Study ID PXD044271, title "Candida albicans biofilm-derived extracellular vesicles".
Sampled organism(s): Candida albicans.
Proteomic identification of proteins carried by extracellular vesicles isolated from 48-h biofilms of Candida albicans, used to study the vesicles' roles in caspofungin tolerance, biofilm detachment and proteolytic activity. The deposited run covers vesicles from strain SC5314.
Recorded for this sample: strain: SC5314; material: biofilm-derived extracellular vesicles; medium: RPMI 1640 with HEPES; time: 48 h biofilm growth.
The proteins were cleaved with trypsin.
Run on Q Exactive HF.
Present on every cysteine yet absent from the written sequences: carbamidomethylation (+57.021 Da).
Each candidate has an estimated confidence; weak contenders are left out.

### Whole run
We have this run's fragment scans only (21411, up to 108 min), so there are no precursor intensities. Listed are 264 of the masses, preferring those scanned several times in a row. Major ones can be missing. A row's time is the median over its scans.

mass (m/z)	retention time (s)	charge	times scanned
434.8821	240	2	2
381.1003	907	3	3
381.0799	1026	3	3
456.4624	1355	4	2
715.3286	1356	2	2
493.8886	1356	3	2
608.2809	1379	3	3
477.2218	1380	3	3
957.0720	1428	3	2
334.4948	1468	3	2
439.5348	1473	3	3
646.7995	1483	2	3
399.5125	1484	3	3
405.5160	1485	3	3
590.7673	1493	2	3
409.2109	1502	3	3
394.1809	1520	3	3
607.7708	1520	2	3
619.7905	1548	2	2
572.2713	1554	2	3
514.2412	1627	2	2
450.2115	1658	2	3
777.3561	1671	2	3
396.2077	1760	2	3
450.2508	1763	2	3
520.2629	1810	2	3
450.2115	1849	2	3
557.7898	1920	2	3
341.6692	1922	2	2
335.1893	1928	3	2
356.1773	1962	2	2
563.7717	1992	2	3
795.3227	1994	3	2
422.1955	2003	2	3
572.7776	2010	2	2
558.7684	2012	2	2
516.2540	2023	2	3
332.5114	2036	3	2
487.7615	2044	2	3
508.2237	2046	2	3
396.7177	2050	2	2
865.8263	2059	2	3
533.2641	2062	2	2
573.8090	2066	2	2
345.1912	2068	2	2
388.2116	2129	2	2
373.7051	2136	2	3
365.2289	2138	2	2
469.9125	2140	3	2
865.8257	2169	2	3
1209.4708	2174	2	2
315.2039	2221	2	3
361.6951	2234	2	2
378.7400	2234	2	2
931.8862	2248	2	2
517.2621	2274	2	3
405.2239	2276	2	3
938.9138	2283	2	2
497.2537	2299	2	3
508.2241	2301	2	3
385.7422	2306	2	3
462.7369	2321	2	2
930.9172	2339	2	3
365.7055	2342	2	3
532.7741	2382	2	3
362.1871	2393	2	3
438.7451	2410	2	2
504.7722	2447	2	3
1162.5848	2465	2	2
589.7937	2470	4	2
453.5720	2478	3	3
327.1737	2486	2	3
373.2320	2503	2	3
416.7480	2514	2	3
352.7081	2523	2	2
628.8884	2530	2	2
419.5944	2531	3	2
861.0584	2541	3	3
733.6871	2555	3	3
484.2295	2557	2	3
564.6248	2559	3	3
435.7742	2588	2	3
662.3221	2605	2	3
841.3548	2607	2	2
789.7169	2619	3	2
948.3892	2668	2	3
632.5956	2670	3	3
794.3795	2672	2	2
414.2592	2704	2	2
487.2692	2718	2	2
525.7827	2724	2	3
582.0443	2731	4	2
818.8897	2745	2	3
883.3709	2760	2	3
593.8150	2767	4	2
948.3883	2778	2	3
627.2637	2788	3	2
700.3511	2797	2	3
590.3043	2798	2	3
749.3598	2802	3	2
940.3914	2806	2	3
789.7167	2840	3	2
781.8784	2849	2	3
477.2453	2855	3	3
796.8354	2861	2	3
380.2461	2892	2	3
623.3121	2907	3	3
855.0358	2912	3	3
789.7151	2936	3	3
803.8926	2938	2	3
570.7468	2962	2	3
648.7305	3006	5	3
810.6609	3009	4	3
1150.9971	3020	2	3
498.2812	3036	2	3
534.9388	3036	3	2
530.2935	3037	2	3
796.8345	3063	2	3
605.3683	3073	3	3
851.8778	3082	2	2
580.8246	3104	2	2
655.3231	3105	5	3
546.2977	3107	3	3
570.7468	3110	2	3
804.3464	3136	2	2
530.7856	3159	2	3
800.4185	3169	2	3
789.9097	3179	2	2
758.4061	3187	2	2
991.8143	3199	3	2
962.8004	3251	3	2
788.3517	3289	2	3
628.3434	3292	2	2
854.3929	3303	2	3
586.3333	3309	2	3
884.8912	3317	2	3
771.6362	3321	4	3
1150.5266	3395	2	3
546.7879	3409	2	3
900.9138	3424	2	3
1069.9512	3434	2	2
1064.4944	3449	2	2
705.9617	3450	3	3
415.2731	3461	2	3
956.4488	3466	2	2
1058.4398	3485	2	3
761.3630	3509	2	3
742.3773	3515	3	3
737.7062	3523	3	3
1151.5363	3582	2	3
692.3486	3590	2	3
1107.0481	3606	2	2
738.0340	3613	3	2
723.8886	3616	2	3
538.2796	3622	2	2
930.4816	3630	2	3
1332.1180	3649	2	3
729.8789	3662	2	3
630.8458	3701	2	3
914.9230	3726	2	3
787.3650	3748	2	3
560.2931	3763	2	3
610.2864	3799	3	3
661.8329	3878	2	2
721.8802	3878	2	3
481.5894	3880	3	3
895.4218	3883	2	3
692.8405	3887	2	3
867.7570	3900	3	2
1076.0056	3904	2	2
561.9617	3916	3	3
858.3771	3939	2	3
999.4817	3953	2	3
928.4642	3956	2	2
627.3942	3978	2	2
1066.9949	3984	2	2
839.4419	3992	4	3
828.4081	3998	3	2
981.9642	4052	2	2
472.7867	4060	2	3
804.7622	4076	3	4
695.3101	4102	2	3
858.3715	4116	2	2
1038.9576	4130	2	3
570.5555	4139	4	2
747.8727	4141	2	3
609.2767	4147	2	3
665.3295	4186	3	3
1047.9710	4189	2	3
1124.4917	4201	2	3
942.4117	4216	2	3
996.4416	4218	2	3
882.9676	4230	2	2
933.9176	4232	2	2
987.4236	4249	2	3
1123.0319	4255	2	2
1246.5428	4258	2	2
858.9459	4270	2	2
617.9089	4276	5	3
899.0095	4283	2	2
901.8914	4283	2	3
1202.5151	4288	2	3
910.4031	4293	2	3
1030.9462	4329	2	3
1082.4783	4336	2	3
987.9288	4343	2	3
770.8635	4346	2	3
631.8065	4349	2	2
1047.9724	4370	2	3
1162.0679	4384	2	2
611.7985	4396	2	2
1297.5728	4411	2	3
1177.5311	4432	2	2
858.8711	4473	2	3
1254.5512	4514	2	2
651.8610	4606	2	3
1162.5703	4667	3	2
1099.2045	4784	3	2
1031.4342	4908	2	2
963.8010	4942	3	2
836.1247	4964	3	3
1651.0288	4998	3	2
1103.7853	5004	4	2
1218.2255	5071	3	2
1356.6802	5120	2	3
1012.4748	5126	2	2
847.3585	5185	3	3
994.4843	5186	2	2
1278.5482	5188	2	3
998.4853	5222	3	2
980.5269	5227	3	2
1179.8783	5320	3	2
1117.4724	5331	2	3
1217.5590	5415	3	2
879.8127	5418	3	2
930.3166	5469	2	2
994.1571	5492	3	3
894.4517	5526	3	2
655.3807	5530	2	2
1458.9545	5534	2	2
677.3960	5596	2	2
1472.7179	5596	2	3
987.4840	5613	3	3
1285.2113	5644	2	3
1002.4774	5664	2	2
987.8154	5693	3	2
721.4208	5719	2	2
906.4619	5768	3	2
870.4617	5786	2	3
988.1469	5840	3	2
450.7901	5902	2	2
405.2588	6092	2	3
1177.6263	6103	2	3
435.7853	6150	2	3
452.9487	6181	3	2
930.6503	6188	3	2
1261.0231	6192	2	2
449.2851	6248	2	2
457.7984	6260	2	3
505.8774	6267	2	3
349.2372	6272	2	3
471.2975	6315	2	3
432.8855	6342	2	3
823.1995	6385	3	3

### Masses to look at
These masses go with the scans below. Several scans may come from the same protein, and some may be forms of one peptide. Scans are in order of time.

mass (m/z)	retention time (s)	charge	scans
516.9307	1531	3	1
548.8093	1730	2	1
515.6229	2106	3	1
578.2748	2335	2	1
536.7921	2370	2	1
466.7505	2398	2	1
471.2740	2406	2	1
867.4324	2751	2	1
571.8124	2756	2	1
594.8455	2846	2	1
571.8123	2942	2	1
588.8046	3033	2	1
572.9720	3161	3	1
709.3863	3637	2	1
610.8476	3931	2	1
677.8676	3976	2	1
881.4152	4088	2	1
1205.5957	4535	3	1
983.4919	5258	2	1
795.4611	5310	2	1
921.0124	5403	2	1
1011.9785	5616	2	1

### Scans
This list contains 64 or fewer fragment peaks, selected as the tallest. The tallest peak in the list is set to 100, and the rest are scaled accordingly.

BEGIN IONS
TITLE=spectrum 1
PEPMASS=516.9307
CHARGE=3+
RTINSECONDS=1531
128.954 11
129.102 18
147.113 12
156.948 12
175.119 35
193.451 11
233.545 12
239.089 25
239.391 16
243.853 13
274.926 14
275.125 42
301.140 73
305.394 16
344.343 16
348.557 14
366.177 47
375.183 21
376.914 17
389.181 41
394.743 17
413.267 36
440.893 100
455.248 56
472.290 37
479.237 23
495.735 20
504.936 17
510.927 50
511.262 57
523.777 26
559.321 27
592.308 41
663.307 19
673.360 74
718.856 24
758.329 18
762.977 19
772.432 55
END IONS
ID: IDHHHHVNSPLSR
Estimated confidence: 99%
Runners-up: none found
Source protein: Zn(2+) transporter (ZRT3, A0A1D8PGH6)
Peaks accounted for:
175.12,y1 +R
472.29,y4 +PLS
559.32,y5 +S
673.36,y6 +N
772.43,y7 +V
455.25,y8²⁺ +H
523.78,y9²⁺ +H
592.31,y10²⁺ +H
440.89,y11³⁺ +H
479.24,y12³⁺ +D
366.18,b3 +IDH
389.18,b6²⁺ +HHH
495.74,b8²⁺ +VN
510.93,parent-H2O³⁺
275.13,internal HH
511.26,parent-H2O³⁺ 13C

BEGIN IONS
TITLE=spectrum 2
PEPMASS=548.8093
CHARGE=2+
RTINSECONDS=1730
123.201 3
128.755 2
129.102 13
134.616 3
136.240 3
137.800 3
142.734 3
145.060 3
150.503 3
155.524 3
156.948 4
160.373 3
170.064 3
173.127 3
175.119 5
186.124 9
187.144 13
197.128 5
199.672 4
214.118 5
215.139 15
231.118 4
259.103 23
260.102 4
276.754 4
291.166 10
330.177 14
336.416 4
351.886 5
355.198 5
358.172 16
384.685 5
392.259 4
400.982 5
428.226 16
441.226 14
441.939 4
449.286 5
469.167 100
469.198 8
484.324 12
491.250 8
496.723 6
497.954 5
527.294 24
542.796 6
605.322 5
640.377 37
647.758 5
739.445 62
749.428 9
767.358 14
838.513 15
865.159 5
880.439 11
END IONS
ID: GSNVVIVHGSK
Estimated confidence: 99%
Runners-up: none found
Source protein: Peroxisomal hydratase-dehydrogenase-epimerase (FOX2, A0A1D8PJ13)
Peaks accounted for:
291.17,y3 +GSK
428.23,y4 +H
527.29,y5 +V
640.38,y6 +I
739.45,y7 +V
838.51,y8 +V
145.06,b2 +GS
259.10,b3 +N
358.17,b4 +V
129.10,y1-H2O
330.18,a4
449.29,internal VIVH

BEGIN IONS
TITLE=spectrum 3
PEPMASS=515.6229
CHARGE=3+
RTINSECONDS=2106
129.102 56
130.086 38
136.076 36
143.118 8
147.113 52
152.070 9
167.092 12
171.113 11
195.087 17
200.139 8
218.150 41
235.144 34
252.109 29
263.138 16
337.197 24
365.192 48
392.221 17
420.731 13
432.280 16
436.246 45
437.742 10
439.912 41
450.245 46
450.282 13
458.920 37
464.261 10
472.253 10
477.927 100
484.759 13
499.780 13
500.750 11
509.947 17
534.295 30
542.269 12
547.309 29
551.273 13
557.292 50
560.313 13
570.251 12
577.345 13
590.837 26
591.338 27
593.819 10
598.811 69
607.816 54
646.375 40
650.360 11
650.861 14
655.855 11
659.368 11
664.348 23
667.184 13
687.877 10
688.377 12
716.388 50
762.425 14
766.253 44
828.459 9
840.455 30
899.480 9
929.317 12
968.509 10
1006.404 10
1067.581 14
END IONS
ID: LGGHIVQGHVDTIAK
Estimated confidence: 99%
Runners-up: none found
Source protein: Riboflavin synthase (RIB5, A0A1D8PP67)
Peaks accounted for:
147.11,y1 +K
218.15,y2 +A
432.28,y4 +TI
547.31,y5 +D
646.38,y6 +V
392.22,y7²⁺ +H
840.46,y8 +G
420.73,y8²⁺
968.51,y9 +Q
484.76,y9²⁺
1067.58,y10 +V
534.30,y10²⁺
590.84,y11²⁺ +I
659.37,y12²⁺ +H
439.91,y12³⁺
687.88,y13²⁺ +G
458.92,y13³⁺
716.39,y14²⁺ +G
477.93,y14³⁺
171.11,b2 +LG
365.19,b4 +GH
577.35,b6 +IV
762.43,b8 +QG
899.48,b9 +H
450.25,b9²⁺
499.78,b10²⁺ +V
557.29,b11²⁺ +D
607.82,b12²⁺ +T
129.10,y1-H2O
130.09,y1-NH3
650.36,y12-H2O²⁺
688.38,b7-NH3
598.81,b12-H2O²⁺
143.12,a2
200.14,a3
337.20,a4
509.95,parent-NH3³⁺
167.09,internal GH-CO
195.09,internal GH
252.11,internal GGH
591.34,y11²⁺ 13C
650.86,y12-H2O²⁺ 13C

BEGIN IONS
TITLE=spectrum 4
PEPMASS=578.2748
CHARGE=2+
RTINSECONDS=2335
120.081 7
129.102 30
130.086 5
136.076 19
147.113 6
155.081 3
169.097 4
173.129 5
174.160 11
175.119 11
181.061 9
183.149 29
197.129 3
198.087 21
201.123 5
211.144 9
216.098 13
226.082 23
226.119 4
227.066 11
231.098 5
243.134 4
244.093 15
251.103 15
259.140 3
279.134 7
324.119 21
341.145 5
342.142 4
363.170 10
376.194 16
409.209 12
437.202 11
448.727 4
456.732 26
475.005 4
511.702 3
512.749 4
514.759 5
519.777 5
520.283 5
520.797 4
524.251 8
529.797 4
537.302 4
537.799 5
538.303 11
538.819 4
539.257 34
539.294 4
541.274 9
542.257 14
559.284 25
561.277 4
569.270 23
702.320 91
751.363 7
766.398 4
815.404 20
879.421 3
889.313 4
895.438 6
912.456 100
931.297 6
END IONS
ID: QDPIYYSNR
Estimated confidence: 99%
Runners-up: none found
Source protein: Protein channel (TOM70, Q59LZ5)
Peaks accounted for:
175.12,y1 +R
376.19,y3 +SN
539.26,y4 +Y
702.32,y5 +Y
815.40,y6 +I
912.46,y7 +P
456.73,y7²⁺
244.09,b2 +QD
341.15,b3 +P
895.44,y7-NH3
226.08,b2-H2O
227.07,b2-NH3
324.12,b3-NH3
437.20,b4-NH3
216.10,a2
569.27,parent-H2O²⁺
183.15,internal PI-CO
211.14,internal PI
251.10,internal YS
136.08,immonium Y

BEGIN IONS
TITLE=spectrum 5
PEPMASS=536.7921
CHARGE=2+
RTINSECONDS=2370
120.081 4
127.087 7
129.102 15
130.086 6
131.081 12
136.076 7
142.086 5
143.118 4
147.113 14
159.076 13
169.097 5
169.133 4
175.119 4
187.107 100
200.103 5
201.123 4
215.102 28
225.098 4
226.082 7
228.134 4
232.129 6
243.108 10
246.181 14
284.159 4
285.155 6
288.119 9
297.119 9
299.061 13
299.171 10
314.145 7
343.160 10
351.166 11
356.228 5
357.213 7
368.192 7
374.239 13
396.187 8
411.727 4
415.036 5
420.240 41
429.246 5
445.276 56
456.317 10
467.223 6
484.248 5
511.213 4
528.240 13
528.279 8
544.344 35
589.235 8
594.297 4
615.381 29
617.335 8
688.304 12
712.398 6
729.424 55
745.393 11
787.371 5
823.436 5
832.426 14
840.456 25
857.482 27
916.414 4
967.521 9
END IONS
ID: unidentified

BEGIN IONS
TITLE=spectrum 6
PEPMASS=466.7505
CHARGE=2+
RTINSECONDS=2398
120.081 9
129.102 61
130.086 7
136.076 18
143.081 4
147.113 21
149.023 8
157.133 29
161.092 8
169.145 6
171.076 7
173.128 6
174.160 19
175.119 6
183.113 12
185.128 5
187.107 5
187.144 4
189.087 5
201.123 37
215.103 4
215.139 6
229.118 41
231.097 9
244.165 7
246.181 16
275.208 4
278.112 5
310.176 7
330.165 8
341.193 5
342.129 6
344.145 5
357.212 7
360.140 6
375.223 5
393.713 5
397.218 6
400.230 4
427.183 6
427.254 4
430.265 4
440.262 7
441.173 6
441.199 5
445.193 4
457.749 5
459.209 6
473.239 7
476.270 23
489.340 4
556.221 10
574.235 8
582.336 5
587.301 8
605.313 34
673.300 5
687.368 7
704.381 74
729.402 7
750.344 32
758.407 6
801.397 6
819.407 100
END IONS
ID: IDVETEVK
Estimated confidence: 99%
Runners-up: none found
Source protein: Emp46p (EMP46, A0A1D8PTF1)
Peaks accounted for:
147.11,y1 +K
246.18,y2 +V
375.22,y3 +E
476.27,y4 +T
605.31,y5 +E
704.38,y6 +V
819.41,y7 +D
229.12,b2 +ID
129.10,y1-H2O
130.09,y1-NH3
357.21,y3-H2O
587.30,y5-H2O
801.40,y7-H2O
310.18,b3-H2O
201.12,a2
187.11,internal DV-CO
215.10,internal DV
231.10,internal ET
330.17,internal VET
342.13,internal ETE-H2O
344.15,internal DVE
360.14,internal ETE
445.19,internal DVET
459.21,internal VETE

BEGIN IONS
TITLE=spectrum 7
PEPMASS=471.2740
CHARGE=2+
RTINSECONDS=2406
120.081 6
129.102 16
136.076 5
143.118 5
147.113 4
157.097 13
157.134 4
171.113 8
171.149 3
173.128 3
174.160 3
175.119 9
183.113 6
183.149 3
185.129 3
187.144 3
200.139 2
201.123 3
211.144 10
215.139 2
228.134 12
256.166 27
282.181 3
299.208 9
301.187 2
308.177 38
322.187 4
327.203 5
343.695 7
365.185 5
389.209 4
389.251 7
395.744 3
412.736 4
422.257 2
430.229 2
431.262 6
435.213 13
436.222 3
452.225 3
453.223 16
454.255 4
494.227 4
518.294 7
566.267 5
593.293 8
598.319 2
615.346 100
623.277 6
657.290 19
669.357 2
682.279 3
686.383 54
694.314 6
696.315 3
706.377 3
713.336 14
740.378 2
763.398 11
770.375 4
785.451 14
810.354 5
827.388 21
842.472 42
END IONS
ID: VGVAPETLR
Estimated confidence: 99%
Runners-up: none found
Source protein: Riboflavin synthase (RIB5, A0A1D8PP67)
Peaks accounted for:
175.12,y1 +R
389.25,y3 +TL
518.29,y4 +E
615.35,y5 +P
308.18,y5²⁺
686.38,y6 +A
343.70,y6²⁺
785.45,y7 +V
842.47,y8 +G
157.10,b2 +VG
256.17,b3 +V
327.20,b4 +A
598.32,y5-NH3
669.36,y6-NH3
412.74,y8-H2O²⁺
129.10,a2
299.21,a4
143.12,internal VA-CO
171.11,internal VA
187.14,internal TL-CO
215.14,internal TL
228.13,internal GVA

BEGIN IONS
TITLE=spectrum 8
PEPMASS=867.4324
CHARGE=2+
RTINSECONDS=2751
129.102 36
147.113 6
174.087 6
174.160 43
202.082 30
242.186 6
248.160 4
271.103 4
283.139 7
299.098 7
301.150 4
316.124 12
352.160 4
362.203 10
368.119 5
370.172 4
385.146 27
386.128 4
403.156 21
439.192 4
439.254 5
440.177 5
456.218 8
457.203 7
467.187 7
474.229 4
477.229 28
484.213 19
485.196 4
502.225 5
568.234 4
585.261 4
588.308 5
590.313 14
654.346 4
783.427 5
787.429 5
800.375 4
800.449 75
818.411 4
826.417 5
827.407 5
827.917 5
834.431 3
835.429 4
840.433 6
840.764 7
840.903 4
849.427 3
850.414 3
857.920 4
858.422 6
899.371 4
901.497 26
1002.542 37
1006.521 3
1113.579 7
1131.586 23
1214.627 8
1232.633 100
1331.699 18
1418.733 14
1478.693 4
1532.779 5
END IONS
ID: NSNSVTETTPLIDNTK
Estimated confidence: 99%
Runners-up: none found
Source protein: Zn(2+) transporter (ZRT3, A0A1D8PGH6)
Peaks accounted for:
147.11,y1 +K
248.16,y2 +T
362.20,y3 +N
477.23,y4 +D
590.31,y5 +I
800.45,y7 +PL
901.50,y8 +T
1002.54,y9 +T
1131.59,y10 +E
1232.63,y11 +T
1331.70,y12 +V
1418.73,y13 +S
1532.78,y14 +N
202.08,b2 +NS
316.12,b3 +N
403.16,b4 +S
502.23,b5 +V
129.10,y1-H2O
783.43,y7-NH3
1113.58,y10-H2O
1214.63,y11-H2O
299.10,b3-NH3
385.15,b4-H2O
386.13,b4-NH3
484.21,b5-H2O
485.20,b5-NH3
585.26,b6-H2O
174.09,a2
474.23,a5
858.42,parent-H2O²⁺
283.14,internal NSV-H2O
301.15,internal NSV
439.25,internal PLID
654.35,internal PLIDNT

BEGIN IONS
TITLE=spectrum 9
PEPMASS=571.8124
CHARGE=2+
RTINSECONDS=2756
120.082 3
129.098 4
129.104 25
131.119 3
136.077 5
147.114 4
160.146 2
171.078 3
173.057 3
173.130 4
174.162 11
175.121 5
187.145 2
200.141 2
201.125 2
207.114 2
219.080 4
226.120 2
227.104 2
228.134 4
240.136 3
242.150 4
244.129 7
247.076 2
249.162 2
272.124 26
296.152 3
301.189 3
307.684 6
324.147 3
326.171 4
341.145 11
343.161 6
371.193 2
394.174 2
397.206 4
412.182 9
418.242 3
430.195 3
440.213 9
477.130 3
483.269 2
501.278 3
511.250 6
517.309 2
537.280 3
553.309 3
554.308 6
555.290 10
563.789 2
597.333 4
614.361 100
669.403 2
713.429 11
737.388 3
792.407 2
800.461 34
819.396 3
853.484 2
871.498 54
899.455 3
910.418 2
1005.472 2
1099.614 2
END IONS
ID: N(deam)GVASVPVATAR
Estimated confidence: 98%
Runners-up: none found
Source protein: Zn(2+) transporter (ZRT3, A0A1D8PGH6)
Peaks accounted for:
175.12,y1 +R
418.24,y4 +ATA
517.31,y5 +V
614.36,y6 +P
307.68,y6²⁺
713.43,y7 +V
800.46,y8 +S
871.50,y9 +A
173.06,b2 +N(deam)G
272.12,b3 +V
343.16,b4 +A
430.20,b5 +S
597.33,y6-NH3
853.48,y9-H2O
412.18,b5-H2O
511.25,b6-H2O
244.13,a3
228.13,internal GVA

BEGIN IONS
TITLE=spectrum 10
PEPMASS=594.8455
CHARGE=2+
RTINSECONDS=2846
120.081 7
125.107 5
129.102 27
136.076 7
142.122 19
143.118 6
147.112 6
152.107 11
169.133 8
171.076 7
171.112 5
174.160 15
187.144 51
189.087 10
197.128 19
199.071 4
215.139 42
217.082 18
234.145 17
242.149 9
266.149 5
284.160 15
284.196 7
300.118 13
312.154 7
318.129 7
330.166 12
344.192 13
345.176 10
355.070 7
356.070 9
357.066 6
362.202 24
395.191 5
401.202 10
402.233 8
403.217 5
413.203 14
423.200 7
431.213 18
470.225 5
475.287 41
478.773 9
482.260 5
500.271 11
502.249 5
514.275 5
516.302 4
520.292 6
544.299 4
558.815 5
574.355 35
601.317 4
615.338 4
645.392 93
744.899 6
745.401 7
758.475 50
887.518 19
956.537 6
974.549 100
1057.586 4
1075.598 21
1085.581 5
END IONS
ID: LTSEIAVIQSK
Estimated confidence: 99%
Runners-up: none found
Source protein: Small ribosomal subunit protein eS17 (RPS17B, A0A1D8PEY9)
Peaks accounted for:
147.11,y1 +K
234.15,y2 +S
362.20,y3 +Q
475.29,y4 +I
574.36,y5 +V
645.39,y6 +A
758.48,y7 +I
887.52,y8 +E
974.55,y9 +S
1075.60,y10 +T
215.14,b2 +LT
431.21,b4 +SE
544.30,b5 +I
615.34,b6 +A
129.10,y1-H2O
344.19,y3-H2O
345.18,y3-NH3
956.54,y9-H2O
478.77,y9-H2O²⁺
1057.59,y10-H2O
197.13,b2-H2O
284.16,b3-H2O
413.20,b4-H2O
187.14,a2
403.22,a4
516.30,a5
143.12,internal AV-CO
171.08,internal TS-H2O
171.11,internal AV
189.09,internal TS
199.07,internal SE-H2O
217.08,internal SE
242.15,internal IQ
284.20,internal IAV
300.12,internal TSE-H2O
312.15,internal SEI-H2O
318.13,internal TSE
330.17,internal SEI
401.20,internal SEIA

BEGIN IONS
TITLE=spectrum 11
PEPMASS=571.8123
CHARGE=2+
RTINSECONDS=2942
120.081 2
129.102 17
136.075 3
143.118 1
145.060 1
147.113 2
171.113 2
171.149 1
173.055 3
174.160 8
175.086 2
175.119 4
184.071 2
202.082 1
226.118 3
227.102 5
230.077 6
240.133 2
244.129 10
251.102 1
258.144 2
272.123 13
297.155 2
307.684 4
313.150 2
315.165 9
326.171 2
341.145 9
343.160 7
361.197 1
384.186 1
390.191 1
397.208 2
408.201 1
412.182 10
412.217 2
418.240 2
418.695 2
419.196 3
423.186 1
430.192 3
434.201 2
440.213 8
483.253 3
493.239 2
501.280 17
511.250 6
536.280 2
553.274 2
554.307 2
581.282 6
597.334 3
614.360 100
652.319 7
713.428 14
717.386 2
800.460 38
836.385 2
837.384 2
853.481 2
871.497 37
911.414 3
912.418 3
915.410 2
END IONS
Same precursor as scan 9, but 3 min later. The peaks in common include scan 9's b5, y1, y4, y6, y6²⁺, y7, y8 and y9.
ID: N(deam)GVASVPVATAR
Estimated confidence: 98%
Runners-up: none found
Source protein: Zn(2+) transporter (ZRT3, A0A1D8PGH6)
Peaks accounted for:
175.12,y1 +R
418.24,y4 +ATA
614.36,y6 +PV
307.68,y6²⁺
713.43,y7 +V
800.46,y8 +S
871.50,y9 +A
173.06,b2 +N(deam)G
272.12,b3 +V
343.16,b4 +A
430.19,b5 +S
597.33,y6-NH3
853.48,y9-H2O
412.18,b5-H2O
511.25,b6-H2O
145.06,a2
244.13,a3
315.17,a4
143.12,internal VA-CO
171.11,internal VA
240.13,internal VAS-H2O
258.14,internal VAS

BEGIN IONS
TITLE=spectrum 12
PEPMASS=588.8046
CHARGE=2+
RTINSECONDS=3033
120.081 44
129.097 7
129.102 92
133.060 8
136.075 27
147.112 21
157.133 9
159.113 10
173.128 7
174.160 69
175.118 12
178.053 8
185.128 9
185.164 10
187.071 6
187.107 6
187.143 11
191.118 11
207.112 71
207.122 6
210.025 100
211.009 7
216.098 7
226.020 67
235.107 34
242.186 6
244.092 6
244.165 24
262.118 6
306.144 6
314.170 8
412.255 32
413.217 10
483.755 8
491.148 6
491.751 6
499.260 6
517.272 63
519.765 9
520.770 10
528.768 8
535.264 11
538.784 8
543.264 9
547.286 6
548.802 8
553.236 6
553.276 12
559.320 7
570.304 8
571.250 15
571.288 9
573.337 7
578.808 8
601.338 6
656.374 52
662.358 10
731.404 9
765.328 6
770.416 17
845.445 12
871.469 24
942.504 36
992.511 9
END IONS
ID: SFATNPFPAPK
Estimated confidence: 99%
Runners-up: none found
Source protein: Peroxisomal hydratase-dehydrogenase-epimerase (FOX2, A0A1D8PJ13)
Peaks accounted for:
147.11,y1 +K
244.17,y2 +P
412.26,y4 +PA
559.32,y5 +F
656.37,y6 +P
770.42,y7 +N
871.47,y8 +T
942.50,y9 +A
235.11,b2 +SF
306.14,b3 +A
129.10,y1-H2O
207.11,a2
413.22,internal PFPA
120.08,immonium F

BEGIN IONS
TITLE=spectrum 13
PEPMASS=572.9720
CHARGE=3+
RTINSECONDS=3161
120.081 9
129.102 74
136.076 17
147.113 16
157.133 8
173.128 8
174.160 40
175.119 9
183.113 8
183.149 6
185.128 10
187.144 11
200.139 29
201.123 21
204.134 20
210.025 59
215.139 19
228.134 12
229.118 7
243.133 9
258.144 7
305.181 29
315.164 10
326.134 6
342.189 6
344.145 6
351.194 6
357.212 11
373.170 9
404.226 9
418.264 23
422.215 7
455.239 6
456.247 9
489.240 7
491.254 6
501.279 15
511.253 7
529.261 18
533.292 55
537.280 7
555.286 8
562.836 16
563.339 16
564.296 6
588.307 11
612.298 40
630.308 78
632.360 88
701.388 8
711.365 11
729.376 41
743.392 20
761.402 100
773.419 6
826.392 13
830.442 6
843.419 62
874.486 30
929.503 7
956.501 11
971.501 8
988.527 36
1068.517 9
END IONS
ID: KEVGDTVNIEVDLTGK
Estimated confidence: 99%
Runners-up: none found
Source protein: Riboflavin synthase (RIB5, A0A1D8PP67)
Peaks accounted for:
147.11,y1 +K
204.13,y2 +G
305.18,y3 +T
418.26,y4 +L
533.29,y5 +D
632.36,y6 +V
761.40,y7 +E
874.49,y8 +I
988.53,y9 +N
258.14,b2 +KE
357.21,b3 +V
529.26,b5 +GD
630.31,b6 +T
729.38,b7 +V
843.42,b8 +N
422.22,b8²⁺
956.50,b9 +I
129.10,y1-H2O
201.12,y4-NH3²⁺
743.39,y7-H2O
971.50,y9-NH3
511.25,b5-H2O
612.30,b6-H2O
711.37,b7-H2O
826.39,b8-NH3
1068.52,b10-NH3
187.14,internal LT-CO
200.14,internal NI-CO
215.14,internal LT
228.13,internal NI
229.12,internal EV
243.13,internal IE
315.16,internal TVN
326.13,internal EVD-H2O
344.15,internal EVD
373.17,internal VGDT
456.25,internal VNIE

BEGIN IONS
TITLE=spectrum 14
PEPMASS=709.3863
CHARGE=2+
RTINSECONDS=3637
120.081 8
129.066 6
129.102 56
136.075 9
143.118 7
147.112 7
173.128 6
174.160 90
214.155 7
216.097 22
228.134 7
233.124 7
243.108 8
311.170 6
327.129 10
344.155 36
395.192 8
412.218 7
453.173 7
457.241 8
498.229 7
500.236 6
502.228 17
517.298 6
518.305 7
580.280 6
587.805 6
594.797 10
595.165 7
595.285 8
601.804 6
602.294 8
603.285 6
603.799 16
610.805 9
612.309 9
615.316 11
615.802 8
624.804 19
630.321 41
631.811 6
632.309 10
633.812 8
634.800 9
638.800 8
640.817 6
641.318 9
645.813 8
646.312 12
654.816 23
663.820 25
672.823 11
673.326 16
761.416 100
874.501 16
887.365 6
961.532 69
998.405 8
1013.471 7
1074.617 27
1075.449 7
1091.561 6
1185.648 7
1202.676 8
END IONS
ID: TNQISIPFQELK
Estimated confidence: 99%
Runners-up: none found
Source protein: Emp46p (EMP46, A0A1D8PTF1)
Peaks accounted for:
147.11,y1 +K
517.30,y4 +QEL
761.42,y6 +PF
874.50,y7 +I
961.53,y8 +S
1074.62,y9 +I
1202.68,y10 +Q
216.10,b2 +TN
344.16,b3 +Q
457.24,b4 +I
129.10,y1-H2O
1185.65,y10-NH3
327.13,b3-NH3
502.23,internal PFQE
615.32,internal PFQEL
120.08,immonium F

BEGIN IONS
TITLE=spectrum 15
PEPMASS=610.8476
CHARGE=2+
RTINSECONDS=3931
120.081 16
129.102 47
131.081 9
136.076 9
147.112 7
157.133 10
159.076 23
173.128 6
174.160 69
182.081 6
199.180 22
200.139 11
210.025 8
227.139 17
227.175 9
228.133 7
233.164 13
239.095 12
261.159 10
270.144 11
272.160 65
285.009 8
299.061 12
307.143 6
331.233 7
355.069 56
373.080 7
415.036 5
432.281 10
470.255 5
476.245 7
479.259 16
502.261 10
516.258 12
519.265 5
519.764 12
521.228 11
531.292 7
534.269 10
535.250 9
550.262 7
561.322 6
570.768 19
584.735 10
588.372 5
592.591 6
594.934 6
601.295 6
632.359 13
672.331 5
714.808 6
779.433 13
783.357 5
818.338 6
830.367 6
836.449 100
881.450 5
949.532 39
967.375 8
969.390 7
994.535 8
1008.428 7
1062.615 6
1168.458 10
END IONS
ID: SALLGFAETLAK
Estimated confidence: 99%
Runners-up: none found
Source protein: Peroxisomal hydratase-dehydrogenase-epimerase (FOX2, A0A1D8PJ13)
Peaks accounted for:
147.11,y1 +K
331.23,y3 +LA
432.28,y4 +T
561.32,y5 +E
632.36,y6 +A
779.43,y7 +F
836.45,y8 +G
949.53,y9 +L
1062.62,y10 +L
159.08,b2 +SA
272.16,b3 +L
129.10,y1-H2O
200.14,y2-H2O
131.08,a2
120.08,immonium F

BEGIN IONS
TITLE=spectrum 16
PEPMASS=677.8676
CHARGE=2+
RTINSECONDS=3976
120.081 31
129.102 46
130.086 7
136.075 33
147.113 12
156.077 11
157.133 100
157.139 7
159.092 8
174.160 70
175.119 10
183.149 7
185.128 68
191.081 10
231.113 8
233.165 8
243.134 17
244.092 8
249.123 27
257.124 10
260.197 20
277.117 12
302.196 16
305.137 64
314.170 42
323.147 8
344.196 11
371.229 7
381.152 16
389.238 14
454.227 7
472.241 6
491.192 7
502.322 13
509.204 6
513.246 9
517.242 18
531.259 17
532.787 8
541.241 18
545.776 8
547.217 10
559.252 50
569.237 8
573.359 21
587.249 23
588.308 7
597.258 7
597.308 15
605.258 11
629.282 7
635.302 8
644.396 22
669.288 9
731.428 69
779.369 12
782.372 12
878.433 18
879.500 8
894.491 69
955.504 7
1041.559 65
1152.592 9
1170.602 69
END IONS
ID: AIEFYSAALELK
Estimated confidence: 99%
Runners-up: none found
Source protein: Protein channel (TOM70, Q59LZ5)
Peaks accounted for:
147.11,y1 +K
260.20,y2 +L
389.24,y3 +E
502.32,y4 +L
573.36,y5 +A
644.40,y6 +A
731.43,y7 +S
894.49,y8 +Y
1041.56,y9 +F
1170.60,y10 +E
185.13,b2 +AI
314.17,b3 +E
782.37,b7
129.10,y1-H2O
130.09,y1-NH3
371.23,y3-H2O
1152.59,y10-H2O
157.13,a2
243.13,internal IE
249.12,internal EF-CO
277.12,internal EF
120.08,immonium F
136.08,immonium Y

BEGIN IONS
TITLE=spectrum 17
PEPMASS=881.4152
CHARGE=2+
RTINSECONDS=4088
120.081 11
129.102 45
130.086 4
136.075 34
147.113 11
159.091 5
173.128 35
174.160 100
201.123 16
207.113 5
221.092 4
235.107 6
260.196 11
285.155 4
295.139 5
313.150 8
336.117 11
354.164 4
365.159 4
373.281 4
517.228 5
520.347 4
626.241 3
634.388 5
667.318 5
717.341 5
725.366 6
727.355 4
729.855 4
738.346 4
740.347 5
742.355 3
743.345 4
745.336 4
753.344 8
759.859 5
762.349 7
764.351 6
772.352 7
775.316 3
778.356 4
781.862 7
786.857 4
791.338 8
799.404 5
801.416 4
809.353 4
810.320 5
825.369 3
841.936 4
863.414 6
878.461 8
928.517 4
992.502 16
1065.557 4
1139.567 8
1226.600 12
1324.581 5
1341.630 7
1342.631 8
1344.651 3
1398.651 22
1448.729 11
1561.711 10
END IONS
ID: SIYGDSFNDENFILK
Estimated confidence: 90%
Runners-up: none found
Source protein: Peptidyl-prolyl cis-trans isomerase (CAALFM_C305550CA, A0A1D8PKA6)
Peaks accounted for:
147.11,y1 +K
260.20,y2 +L
373.28,y3 +I
520.35,y4 +F
634.39,y5 +N
878.46,y7 +DE
992.50,y8 +N
1139.57,y9 +F
1226.60,y10 +S
1341.63,y11 +D
1398.65,y12 +G
1561.71,y13 +Y
201.12,b2 +SI
129.10,y1-H2O
130.09,y1-NH3
772.35,y13-H2O²⁺
173.13,a2
336.12,internal YGD
120.08,immonium F
136.08,immonium Y
1342.63,y11 13C

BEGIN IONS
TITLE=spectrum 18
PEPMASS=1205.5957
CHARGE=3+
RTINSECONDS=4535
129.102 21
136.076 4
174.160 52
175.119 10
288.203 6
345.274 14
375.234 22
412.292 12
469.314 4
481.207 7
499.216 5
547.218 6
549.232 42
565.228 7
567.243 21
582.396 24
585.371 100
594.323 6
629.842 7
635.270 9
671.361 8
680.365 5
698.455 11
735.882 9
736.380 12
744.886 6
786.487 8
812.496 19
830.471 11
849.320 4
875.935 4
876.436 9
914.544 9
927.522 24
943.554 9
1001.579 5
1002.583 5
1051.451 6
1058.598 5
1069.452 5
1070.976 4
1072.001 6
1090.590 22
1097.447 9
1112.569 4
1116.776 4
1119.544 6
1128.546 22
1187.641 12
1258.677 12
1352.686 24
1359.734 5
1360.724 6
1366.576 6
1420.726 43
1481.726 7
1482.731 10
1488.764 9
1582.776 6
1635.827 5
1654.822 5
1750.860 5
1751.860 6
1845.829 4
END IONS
ID: unassigned

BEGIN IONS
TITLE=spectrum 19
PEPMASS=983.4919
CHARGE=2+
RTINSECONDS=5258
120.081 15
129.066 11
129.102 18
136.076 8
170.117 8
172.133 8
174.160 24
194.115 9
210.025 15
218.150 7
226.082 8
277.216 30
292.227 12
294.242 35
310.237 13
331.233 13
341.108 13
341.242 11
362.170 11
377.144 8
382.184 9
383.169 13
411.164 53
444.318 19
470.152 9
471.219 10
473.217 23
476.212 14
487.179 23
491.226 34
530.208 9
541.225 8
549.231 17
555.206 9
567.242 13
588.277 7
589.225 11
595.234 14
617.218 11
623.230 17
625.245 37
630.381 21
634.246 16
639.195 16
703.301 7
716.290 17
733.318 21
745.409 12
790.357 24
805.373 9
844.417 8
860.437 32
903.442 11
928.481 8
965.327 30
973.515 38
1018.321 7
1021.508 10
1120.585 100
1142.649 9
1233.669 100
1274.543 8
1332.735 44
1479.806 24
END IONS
ID: GAENDFVIFIDDADLLAK
Estimated confidence: 99%
Runners-up: none found
Source protein: Ribosome maturation protein SDO1/SBDS N-terminal domain-containing protein (CAALFM_C207630CA, Q59U89)
Peaks accounted for:
218.15,y2 +AK
331.23,y3 +L
444.32,y4 +L
630.38,y6 +AD
745.41,y7 +D
860.44,y8 +D
973.52,y9 +I
1120.59,y10 +F
1233.67,y11 +I
1332.74,y12 +V
1479.81,y13 +F
129.07,b2 +GA
487.18,b5 +END
634.25,b6 +F
733.32,b7 +V
129.10,y1-H2O
470.15,b5-NH3
617.22,b6-NH3
716.29,b7-NH3
362.17,internal DFV
377.14,internal NDF
476.21,internal NDFV
120.08,immonium F

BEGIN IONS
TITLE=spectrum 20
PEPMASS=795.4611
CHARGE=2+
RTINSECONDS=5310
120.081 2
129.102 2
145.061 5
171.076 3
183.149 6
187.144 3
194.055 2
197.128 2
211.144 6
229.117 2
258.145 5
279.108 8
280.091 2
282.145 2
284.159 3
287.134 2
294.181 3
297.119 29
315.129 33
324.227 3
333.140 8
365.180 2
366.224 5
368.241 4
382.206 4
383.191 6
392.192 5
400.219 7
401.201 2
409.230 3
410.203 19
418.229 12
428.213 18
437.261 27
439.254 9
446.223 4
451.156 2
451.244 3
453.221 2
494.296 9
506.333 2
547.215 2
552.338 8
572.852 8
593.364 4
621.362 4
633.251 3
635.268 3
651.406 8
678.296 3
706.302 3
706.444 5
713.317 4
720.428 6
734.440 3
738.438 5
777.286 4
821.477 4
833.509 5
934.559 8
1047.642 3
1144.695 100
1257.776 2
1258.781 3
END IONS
ID: GSSTIPIIDLVSIFK
Estimated confidence: 99%
Runners-up: none found
Source protein: Ribosome maturation protein SDO1/SBDS N-terminal domain-containing protein (CAALFM_C207630CA, Q59U89)
Peaks accounted for:
294.18,y2 +FK
494.30,y4 +SI
593.36,y5 +V
706.44,y6 +L
821.48,y7 +D
934.56,y8 +I
1047.64,y9 +I
1144.70,y10 +P
572.85,y10²⁺
1257.78,y11 +I
145.06,b2 +GS
333.14,b4 +ST
446.22,b5 +I
129.10,y1-H2O
315.13,b4-H2O
428.21,b5-H2O
418.23,a5
183.15,internal IP-CO
211.14,internal IP
229.12,internal ID
324.23,internal IPI
439.25,internal PIID
552.34,internal PIIDL
651.41,internal PIIDLV
120.08,immonium F
1258.78,y11 13C

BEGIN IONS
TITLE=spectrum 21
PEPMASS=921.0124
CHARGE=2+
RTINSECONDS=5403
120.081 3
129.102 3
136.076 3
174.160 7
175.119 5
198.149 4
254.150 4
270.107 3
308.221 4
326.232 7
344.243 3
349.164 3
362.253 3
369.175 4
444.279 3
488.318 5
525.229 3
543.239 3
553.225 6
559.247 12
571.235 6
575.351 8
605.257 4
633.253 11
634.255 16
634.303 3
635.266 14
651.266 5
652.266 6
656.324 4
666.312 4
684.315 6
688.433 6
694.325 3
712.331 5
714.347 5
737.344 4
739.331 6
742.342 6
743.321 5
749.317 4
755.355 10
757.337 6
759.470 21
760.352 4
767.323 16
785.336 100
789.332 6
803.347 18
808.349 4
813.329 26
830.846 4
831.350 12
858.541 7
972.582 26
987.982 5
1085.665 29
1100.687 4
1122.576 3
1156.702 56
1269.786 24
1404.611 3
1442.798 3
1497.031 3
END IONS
ID: unassigned

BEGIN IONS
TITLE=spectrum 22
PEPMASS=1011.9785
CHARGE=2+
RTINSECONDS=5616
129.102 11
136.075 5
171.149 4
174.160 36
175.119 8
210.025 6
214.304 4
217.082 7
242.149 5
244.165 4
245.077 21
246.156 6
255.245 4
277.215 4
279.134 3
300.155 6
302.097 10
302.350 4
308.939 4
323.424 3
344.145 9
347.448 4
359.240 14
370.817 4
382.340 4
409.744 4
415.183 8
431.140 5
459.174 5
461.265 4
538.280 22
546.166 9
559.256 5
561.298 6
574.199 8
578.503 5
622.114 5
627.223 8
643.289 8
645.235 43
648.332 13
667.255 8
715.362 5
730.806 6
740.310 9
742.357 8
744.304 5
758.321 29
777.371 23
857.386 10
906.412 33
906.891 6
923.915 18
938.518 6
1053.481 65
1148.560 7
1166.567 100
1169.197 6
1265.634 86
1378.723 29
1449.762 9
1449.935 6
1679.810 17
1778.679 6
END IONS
ID: DEVDDAIVLFEESSDLAR
Estimated confidence: 99%
Runners-up: none found
Source protein: Protein channel (TOM70, Q59LZ5)
Peaks accounted for:
175.12,y1 +R
246.16,y2 +A
359.24,y3 +L
561.30,y5 +SD
648.33,y6 +S
777.37,y7 +E
906.41,y8 +E
1053.48,y9 +F
1166.57,y10 +L
1265.63,y11 +V
1378.72,y12 +I
1449.76,y13 +A
1679.81,y15 +DD
245.08,b2 +DE
344.15,b3 +V
459.17,b4 +D
574.20,b5 +D
645.24,b6 +A
758.32,b7 +I
857.39,b8 +V
1148.56,y10-H2O
627.22,b6-H2O
740.31,b7-H2O
217.08,a2
300.16,internal DAI
302.10,internal DDA
415.18,internal DDAI

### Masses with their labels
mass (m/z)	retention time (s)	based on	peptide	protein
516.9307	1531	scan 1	IDHHHHVNSPLSR	ZRT3
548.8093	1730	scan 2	GSNVVIVHGSK	FOX2
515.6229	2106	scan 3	LGGHIVQGHVDTIAK	RIB5
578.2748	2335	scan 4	QDPIYYSNR	TOM70
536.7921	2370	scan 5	unlabelled	-
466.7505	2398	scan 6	IDVETEVK	EMP46
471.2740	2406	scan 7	VGVAPETLR	RIB5
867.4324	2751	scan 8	NSNSVTETTPLIDNTK	ZRT3
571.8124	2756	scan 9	N(deam)GVASVPVATAR	ZRT3
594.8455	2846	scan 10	LTSEIAVIQSK	RPS17B
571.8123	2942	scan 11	N(deam)GVASVPVATAR	ZRT3
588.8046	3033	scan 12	SFATNPFPAPK	FOX2
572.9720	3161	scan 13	KEVGDTVNIEVDLTGK	RIB5
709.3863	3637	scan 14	TNQISIPFQELK	EMP46
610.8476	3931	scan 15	SALLGFAETLAK	FOX2
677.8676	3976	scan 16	AIEFYSAALELK	TOM70
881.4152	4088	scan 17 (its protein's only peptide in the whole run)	SIYGDSFNDENFILK	Peptidyl-prolyl cis-trans isomerase (A0A1D8PKA6) (rests on one peptide)
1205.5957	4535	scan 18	unlabelled	-
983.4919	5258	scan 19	GAENDFVIFIDDADLLAK	Ribosome maturation protein SDO1/SBDS N-terminal domain-containing protein (Q59U89)
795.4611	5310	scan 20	GSSTIPIIDLVSIFK	Ribosome maturation protein SDO1/SBDS N-terminal domain-containing protein (Q59U89)
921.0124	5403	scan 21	unlabelled	-
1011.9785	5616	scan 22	DEVDDAIVLFEESSDLAR	TOM70

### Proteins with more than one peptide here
- Scans 1, 8, 9 and 11: 3 peptides of Zn(2+) transporter (ZRT3, A0A1D8PGH6). These scans cover residues 208-235 and 413-425 of its 591 residues.
- Scans 2, 12 and 15: 3 peptides of Peroxisomal hydratase-dehydrogenase-epimerase (FOX2, A0A1D8PJ13). These scans cover residues 168-179, 730-740 and 774-784 of its 906 residues.
- Scans 3, 7 and 13: 3 peptides of Riboflavin synthase (RIB5, A0A1D8PP67). These scans cover residues 69-77, 102-116 and 184-199 of its 237 residues.
- Scans 4, 16 and 22: 3 peptides of Protein channel (TOM70, Q59LZ5). These scans cover residues 158-178 and 571-588 of its 629 residues.
- Scans 6 and 14: 2 peptides of Emp46p (EMP46, A0A1D8PTF1). These scans cover residues 195-206 and 250-257 of its 465 residues.
- Scans 19 and 20: 2 peptides of Ribosome maturation protein SDO1/SBDS N-terminal domain-containing protein (CAALFM_C207630CA, Q59U89). These scans cover residues 13-30 and 39-53 of its 121 residues.